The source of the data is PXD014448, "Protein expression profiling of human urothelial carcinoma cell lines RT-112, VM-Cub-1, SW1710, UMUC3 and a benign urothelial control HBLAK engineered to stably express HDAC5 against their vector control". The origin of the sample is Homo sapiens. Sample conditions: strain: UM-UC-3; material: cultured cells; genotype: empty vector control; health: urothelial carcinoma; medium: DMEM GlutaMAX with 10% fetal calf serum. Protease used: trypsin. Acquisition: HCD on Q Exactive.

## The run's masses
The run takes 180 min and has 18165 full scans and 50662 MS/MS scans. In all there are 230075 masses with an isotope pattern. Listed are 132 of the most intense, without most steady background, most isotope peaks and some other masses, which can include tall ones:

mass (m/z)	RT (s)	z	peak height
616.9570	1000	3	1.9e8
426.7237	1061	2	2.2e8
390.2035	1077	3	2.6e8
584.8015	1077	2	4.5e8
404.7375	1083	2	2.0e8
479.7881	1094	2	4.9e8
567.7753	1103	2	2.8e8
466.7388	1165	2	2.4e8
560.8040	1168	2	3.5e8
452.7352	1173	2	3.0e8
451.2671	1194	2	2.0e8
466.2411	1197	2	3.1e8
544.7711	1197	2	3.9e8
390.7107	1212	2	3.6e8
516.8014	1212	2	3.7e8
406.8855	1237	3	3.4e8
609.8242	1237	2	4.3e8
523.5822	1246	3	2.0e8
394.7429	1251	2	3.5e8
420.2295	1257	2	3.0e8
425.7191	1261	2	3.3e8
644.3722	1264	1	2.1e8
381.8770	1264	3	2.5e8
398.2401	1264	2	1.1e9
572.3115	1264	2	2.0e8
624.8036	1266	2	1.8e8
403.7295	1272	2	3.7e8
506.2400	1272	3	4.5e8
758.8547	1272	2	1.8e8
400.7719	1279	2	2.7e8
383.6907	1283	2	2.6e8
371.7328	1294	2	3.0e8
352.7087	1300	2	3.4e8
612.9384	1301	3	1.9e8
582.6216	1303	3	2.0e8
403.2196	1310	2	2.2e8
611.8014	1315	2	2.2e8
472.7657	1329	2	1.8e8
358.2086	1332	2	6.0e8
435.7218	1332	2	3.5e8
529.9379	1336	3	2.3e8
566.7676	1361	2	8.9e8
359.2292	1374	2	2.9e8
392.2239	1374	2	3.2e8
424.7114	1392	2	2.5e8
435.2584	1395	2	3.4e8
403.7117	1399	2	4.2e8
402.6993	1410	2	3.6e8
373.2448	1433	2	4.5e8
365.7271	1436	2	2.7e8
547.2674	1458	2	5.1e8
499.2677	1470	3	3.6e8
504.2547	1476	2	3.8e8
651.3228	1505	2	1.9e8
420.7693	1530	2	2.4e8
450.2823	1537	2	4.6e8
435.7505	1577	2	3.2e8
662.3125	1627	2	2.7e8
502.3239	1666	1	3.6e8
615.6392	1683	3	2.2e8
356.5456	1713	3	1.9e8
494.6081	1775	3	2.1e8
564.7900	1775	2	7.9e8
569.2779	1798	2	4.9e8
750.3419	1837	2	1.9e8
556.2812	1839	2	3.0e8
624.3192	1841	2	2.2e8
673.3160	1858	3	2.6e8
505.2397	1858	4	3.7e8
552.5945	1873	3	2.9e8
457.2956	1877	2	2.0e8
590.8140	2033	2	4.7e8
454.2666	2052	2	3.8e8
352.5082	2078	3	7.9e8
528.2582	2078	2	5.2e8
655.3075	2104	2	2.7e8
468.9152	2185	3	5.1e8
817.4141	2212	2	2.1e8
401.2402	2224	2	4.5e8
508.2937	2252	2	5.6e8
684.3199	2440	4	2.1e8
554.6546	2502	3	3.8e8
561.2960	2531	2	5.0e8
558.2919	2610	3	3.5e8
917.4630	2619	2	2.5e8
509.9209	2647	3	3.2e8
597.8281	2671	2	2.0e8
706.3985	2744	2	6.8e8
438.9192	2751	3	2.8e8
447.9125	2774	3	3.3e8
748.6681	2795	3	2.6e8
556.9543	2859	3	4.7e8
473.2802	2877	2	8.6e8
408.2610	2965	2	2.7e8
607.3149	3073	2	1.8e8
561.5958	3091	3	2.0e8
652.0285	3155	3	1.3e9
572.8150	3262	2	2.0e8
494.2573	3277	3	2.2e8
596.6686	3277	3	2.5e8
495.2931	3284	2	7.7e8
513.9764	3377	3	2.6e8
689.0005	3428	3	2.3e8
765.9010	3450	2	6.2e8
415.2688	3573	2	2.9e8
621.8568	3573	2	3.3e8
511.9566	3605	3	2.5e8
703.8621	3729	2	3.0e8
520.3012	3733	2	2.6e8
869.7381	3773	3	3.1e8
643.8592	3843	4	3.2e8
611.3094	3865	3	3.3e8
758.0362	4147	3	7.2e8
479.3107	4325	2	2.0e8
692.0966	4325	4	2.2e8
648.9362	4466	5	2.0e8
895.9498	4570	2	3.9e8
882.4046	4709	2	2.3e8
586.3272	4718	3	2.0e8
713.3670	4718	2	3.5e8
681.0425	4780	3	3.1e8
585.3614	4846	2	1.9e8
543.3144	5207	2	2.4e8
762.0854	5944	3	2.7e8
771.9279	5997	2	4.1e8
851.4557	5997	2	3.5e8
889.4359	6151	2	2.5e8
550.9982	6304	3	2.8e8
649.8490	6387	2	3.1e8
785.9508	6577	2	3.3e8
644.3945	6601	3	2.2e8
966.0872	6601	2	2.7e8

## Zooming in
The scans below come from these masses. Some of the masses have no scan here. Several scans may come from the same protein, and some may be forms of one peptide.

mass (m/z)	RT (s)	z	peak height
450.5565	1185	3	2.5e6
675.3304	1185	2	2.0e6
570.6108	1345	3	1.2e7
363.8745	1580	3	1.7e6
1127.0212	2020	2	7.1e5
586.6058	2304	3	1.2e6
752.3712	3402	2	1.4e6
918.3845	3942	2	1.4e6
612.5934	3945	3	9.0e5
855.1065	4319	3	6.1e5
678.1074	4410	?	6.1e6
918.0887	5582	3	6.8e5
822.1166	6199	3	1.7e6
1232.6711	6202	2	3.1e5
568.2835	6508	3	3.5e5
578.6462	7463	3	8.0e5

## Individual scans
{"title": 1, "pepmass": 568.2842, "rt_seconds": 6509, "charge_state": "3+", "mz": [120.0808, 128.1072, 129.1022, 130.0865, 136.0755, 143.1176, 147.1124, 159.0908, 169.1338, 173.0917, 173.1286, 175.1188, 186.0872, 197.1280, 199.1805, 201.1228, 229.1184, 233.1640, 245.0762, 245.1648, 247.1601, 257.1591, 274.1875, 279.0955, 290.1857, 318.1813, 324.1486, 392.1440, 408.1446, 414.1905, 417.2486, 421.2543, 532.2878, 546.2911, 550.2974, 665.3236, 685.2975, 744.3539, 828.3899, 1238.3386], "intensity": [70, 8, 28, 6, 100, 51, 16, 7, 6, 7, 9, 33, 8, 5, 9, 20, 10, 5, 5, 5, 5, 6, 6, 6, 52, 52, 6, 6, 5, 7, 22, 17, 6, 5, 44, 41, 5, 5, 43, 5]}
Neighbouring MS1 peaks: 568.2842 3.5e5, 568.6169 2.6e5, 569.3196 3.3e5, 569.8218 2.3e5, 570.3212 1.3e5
Possible sequences:
* [Carbamidomethyl]-IFVEESIYDEFVR: 0.70
* other: 0.30
Fragment annotation:
120.0808  imm. F
136.0755  imm. Y
143.1176  a1
173.1286  int(SI-CO)
175.1188  y1
201.1228  int(SI)
229.1184  int(VE)
245.0762  int(DE)
257.1591  y2-NH3
274.1875  y2
279.0955  int(YD)
290.1857  a2
318.1813  b2
392.1440  int(DEF)
417.2486  b3
421.2543  y3
532.2878  y4-H2O
546.2911  b4
550.2974  y4
665.3236  y5
744.3539  b6-H2O
828.3899  y6

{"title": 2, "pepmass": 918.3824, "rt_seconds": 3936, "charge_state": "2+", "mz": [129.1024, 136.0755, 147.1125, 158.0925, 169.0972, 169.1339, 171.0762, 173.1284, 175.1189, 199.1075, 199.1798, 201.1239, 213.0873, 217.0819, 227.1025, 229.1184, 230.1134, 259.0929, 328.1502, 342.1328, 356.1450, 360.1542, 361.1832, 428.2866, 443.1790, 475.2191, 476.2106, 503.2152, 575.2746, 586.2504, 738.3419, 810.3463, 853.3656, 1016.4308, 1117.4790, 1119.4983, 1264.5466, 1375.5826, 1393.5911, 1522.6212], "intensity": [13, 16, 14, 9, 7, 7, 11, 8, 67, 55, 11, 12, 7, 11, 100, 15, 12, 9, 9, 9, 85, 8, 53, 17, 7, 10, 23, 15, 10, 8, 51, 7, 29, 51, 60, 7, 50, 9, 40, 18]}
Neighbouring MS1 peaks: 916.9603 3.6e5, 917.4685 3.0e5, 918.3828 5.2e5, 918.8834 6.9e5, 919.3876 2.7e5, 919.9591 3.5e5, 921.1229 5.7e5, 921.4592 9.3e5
Possible sequences:
* TDPEEFTYDYVDADR: 0.99
Fragment annotation:
136.0755  imm. Y
158.0925  y1-NH3
175.1189  y1
199.1075  int(PE-CO)
213.0873  int(DP)
217.0819  b2
227.1025  int(PE)
259.0929  int(EE)
356.1450  int(PEE)
361.1832  y3
443.1790  b4
476.2106  y4
503.2152  int(PEEF)
575.2746  y5
738.3419  y6
810.3463  y13++
853.3656  y7
1016.4308  y8
1117.4790  y9
1264.5466  y10
1375.5826  y11-H2O
1393.5911  y11
1522.6212  y12

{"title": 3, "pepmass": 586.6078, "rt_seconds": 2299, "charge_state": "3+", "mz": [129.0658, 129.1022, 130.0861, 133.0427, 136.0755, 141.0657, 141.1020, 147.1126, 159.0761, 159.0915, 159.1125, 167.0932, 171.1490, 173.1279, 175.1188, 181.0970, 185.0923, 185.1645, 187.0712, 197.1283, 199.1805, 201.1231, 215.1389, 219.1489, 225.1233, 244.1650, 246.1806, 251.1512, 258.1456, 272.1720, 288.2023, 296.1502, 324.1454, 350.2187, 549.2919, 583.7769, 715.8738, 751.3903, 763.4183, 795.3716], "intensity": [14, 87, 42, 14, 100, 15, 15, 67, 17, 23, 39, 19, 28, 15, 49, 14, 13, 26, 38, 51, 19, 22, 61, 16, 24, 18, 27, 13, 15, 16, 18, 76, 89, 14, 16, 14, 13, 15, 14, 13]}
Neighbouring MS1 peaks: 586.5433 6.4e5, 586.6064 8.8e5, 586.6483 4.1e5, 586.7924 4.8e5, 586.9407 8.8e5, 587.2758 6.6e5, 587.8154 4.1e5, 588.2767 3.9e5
Possible sequences:
* ELGEYGFH[Carbamidomethyl]EYTEVK: 0.20
* [Carbamidomethyl]-ELGEYGFHEYTEVK: 0.10
* other: 0.70
Too few site-determining ions to place the modification firmly.
Fragment annotation (best match):
129.1022  y1-H2O
130.0861  y1-NH3
136.0755  imm. Y
147.1126  y1
215.1389  a2
225.1233  b2-H2O
246.1806  y2
583.7769  y9++

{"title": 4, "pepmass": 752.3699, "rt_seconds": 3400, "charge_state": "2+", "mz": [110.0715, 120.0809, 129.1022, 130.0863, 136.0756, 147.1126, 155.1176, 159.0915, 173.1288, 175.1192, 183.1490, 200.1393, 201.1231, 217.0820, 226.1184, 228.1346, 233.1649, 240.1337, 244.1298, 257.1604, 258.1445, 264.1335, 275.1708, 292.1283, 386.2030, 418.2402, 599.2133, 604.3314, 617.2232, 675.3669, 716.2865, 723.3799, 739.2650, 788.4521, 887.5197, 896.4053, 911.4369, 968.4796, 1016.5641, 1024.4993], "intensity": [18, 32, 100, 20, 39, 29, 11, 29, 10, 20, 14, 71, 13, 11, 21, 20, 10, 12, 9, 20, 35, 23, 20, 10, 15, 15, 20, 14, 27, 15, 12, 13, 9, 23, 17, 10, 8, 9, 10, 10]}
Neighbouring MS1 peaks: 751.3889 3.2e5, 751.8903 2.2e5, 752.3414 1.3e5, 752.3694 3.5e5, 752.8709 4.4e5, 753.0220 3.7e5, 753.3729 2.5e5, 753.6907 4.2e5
Possible sequences:
* C[Pyro-carbamidomethyl]TDKEVLASLEQK: 0.70
* other: 0.30
Fragment annotation:
129.1022  y1-H2O
130.0863  y1-NH3
147.1126  y1
257.1604  y2-H2O
258.1445  y2-NH3
275.1708  y2
386.2030  y3-H2O
599.2133  b5-H2O
604.3314  y5
617.2232  b5
675.3669  y6
716.2865  b6
788.4521  y7
887.5197  y8
1016.5641  y9

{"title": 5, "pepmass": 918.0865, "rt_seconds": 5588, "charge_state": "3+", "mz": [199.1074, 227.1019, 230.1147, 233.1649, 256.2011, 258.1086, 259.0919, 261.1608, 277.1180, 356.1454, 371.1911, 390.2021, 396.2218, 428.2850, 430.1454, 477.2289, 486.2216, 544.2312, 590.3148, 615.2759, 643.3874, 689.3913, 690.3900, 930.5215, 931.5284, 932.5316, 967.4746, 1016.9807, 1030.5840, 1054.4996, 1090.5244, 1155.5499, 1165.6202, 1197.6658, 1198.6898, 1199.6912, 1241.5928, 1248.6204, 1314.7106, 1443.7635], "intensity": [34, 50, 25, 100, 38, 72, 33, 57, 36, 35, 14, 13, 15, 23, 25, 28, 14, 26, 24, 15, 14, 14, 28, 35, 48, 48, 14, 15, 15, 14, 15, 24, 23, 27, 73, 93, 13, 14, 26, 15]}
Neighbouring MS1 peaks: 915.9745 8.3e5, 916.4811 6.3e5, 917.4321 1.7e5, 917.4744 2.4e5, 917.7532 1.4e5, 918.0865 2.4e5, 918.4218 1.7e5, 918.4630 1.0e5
Possible sequences:
* TDPEEFTYDYVDADRVSC[Carbamidomethyl]IVSAAK isolated at M+1: 0.60
* other: 0.40
Fragment annotation:
1016.9807  y18++
1090.5244  y19++

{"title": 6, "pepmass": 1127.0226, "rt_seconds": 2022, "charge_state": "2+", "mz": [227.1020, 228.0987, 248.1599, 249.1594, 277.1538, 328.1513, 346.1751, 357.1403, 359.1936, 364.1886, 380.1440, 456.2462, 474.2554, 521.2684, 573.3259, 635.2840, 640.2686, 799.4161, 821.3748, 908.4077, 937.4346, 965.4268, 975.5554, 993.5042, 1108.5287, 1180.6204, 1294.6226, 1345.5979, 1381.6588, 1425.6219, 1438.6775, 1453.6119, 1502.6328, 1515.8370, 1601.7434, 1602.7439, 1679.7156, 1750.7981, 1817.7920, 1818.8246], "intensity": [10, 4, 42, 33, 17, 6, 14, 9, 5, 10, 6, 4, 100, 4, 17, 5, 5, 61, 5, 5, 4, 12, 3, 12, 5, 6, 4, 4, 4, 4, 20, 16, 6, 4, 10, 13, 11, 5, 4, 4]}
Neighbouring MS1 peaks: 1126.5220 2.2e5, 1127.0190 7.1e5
Possible sequences:
* YLSASEYGSSVDGHPEVPETK isolated at M+1: 0.99
Fragment annotation:
227.1020  int(PE)
248.1599  y2
249.1594  a2
277.1538  b2
328.1513  int(PET)
346.1751  b3-H2O
359.1936  y3-H2O
364.1886  b3
380.1440  int(SEY)
456.2462  y4-H2O
474.2554  y4
573.3259  y5
799.4161  y7
993.5042  y9
1108.5287  y10
1294.6226  y12
1381.6588  y13
1425.6219  a14
1438.6775  y14
1453.6119  b14
1601.7434  y15
1602.7439  y15 13C
1679.7156  b16
1817.7920  y17

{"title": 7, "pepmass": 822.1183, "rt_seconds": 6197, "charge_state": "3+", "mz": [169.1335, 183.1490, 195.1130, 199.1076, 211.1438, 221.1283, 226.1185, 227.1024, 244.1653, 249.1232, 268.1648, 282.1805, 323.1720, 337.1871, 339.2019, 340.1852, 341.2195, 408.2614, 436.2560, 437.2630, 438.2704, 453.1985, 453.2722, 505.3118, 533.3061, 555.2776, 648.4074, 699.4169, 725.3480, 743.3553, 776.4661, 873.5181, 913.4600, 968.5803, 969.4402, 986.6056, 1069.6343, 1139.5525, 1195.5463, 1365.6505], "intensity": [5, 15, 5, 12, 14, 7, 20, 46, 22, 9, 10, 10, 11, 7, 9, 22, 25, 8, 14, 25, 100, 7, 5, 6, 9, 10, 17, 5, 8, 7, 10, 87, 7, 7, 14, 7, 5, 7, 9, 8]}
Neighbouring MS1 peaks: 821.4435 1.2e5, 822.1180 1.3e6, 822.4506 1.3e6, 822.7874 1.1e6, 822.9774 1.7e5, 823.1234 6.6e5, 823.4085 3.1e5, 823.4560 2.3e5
Possible sequences:
* GIPLATGDTSPEPELLPGAPLPPPK: 0.90
Fragment annotation:
183.1490  int(IP-CO)
195.1130  int(PP)
199.1076  int(PE-CO)
211.1438  int(IP)
226.1185  int(PGA)
227.1024  int(PE)
244.1653  y2
268.1648  b3
282.1805  int(PLA)
323.1720  int(PGAP)
339.2019  int(LPGA)
340.1852  int(PEL)
341.2195  y3
436.2560  int(PGAPL)
437.2630  y9++
438.2704  y4
453.1985  int(PEPE)
453.2722  int(PELL)
533.3061  int(PGAPLP)
555.2776  int(PLATGD)
648.4074  y6
776.4661  y8
873.5181  y9
913.4600  b10
986.6056  y10
1139.5525  b12
1365.6505  b14

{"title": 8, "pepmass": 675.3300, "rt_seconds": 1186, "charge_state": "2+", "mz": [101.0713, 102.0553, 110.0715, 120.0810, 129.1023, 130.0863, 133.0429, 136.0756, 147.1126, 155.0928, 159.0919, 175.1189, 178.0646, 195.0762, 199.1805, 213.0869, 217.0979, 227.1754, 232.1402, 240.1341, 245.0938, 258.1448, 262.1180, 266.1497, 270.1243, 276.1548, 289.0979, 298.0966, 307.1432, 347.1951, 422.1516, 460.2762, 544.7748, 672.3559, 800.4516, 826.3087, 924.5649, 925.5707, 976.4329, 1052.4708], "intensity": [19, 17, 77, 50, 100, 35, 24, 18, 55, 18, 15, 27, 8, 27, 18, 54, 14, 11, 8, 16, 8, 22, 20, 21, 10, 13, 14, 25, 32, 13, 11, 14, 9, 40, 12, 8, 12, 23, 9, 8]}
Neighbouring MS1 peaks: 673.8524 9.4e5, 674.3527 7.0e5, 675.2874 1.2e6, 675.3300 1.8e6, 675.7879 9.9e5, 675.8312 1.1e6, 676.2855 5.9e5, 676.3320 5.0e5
Possible sequences:
* FNC[Carbamidomethyl]QKPDIAEK: 0.99
Fragment annotation:
101.0713  imm. Q
102.0553  imm. E
120.0810  imm. F
129.1023  y1-H2O
130.0863  y1-NH3
133.0429  imm. C(cam)
147.1126  y1
245.0938  b2-NH3
258.1448  y2-H2O
262.1180  b2
276.1548  y2
347.1951  y3
422.1516  b3
460.2762  y4
544.7748  y9++
672.3559  y6
800.4516  y7

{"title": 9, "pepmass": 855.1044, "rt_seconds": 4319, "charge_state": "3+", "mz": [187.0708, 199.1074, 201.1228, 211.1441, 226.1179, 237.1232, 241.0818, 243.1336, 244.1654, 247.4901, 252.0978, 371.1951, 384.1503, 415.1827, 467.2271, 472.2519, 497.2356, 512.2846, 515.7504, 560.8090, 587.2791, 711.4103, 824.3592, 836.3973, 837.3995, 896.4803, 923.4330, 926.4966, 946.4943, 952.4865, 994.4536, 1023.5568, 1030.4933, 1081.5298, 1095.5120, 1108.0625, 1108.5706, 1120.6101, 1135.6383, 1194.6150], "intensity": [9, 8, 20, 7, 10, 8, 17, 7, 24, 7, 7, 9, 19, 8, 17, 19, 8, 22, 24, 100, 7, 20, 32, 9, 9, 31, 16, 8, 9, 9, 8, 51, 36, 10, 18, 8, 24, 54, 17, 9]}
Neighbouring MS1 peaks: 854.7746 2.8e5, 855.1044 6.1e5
Possible sequences:
* ISFPPSC[Carbamidomethyl]PDAVVATPPGASPPVKDR isolated at M+1: 0.90
Fragment annotation:
201.1228  b2
226.1179  int(PGA)
512.2846  y10++
560.8090  y11++
711.4103  y6
926.4966  y9
1023.5568  y10
1108.0625  y22++
1108.5706  y22++ 13C
1120.6101  y11

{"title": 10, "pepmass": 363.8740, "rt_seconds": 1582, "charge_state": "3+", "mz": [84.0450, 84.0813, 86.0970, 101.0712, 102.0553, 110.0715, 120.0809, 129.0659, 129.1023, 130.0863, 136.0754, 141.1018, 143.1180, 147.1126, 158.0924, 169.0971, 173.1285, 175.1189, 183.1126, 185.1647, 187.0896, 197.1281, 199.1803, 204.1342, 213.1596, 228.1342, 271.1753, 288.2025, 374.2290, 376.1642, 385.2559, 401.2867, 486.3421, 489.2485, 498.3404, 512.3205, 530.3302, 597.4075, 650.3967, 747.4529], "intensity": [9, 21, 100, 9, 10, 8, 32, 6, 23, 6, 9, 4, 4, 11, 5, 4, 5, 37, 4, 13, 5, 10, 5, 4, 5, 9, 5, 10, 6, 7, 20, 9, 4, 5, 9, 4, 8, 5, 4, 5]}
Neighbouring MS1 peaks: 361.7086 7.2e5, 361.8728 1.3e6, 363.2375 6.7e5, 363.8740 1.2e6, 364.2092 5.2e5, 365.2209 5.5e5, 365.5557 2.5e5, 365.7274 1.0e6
Possible sequences:
* KSC[Carbamidomethyl]LAELLR: 0.99
Fragment annotation:
84.0450  imm. E-H2O
84.0813  imm. K-NH3
86.0970  imm. L/I
102.0553  imm. E
158.0924  y1-NH3
175.1189  y1
271.1753  y2-NH3
288.2025  y2
376.1642  b3
401.2867  y3
489.2485  b4
512.3205  y4-H2O
530.3302  y4

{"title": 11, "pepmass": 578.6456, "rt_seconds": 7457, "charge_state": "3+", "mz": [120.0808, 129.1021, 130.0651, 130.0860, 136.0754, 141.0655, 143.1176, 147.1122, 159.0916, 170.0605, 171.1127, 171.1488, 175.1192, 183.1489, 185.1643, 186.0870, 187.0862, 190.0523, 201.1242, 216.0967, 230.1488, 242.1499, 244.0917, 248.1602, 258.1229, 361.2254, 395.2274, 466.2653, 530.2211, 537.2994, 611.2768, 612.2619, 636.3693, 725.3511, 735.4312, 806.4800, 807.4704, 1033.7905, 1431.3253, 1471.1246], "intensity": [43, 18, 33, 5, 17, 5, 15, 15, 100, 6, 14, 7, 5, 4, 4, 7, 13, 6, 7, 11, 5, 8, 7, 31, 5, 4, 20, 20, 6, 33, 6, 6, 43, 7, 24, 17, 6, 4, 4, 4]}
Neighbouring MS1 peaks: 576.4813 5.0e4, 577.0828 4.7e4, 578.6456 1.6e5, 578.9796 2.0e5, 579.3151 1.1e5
Possible sequences:
* ANTNEVLWAVVAAFTK: 0.99
Fragment annotation:
120.0808  imm. F
129.1021  y1-H2O
130.0860  y1-NH3
143.1176  int(AV-CO)
147.1122  y1
159.0916  imm. W
171.1127  int(AV)
186.0870  b2
216.0967  int(NT)
230.1488  y2-H2O
242.1499  int(VAA)
244.0917  int(NE)
248.1602  y2
258.1229  int(WA)
395.2274  y3
466.2653  y4
530.2211  b5
537.2994  y5
611.2768  b6-H2O
612.2619  b6-NH3
636.3693  y6
725.3511  b7-NH3
735.4312  y7
806.4800  y8

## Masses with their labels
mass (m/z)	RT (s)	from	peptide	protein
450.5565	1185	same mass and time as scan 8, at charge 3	FNC[Carbamidomethyl]QKPDIAEK	AFAP1L2
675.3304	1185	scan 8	FNC[Carbamidomethyl]QKPDIAEK	AFAP1L2
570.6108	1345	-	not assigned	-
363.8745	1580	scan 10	KSC[Carbamidomethyl]LAELLR	AFAP1L2
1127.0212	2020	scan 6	YLSASEYGSSVDGHPEVPETK isolated at M+1	AFAP1L2
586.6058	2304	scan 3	ELGEYGFH[Carbamidomethyl]EYTEVK (only a guess)	ALDH1A1, if the peptide is right
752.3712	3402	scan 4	C[Pyro-carbamidomethyl]TDKEVLASLEQK (uncertain)	AFAP1L2, if the peptide is right
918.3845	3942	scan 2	TDPEEFTYDYVDADR	AFAP1L2
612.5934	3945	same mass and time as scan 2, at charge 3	TDPEEFTYDYVDADR	AFAP1L2
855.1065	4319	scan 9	ISFPPSC[Carbamidomethyl]PDAVVATPPGASPPVKDR isolated at M+1	AFAP1L2
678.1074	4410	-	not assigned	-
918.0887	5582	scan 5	TDPEEFTYDYVDADRVSC[Carbamidomethyl]IVSAAK isolated at M+1 (uncertain)	AFAP1L2, if the peptide is right
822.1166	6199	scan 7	GIPLATGDTSPEPELLPGAPLPPPK	EIF3G
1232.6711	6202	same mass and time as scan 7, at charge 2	GIPLATGDTSPEPELLPGAPLPPPK	EIF3G
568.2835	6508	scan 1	[Carbamidomethyl]-IFVEESIYDEFVR (uncertain)	ALDH1A1, if the peptide is right
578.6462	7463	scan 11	ANTNEVLWAVVAAFTK	GOLPH3

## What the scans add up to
- Scans 2, 6, 8, 9 and 10: 5 peptides of Actin filament-associated protein 1-like 2 (AFAP1L2, Q8N4X5). These scans cover residues 34-42, 290-321, 450-464 and 622-646 of its 818 residues. Scans 4 and 5 may belong here too.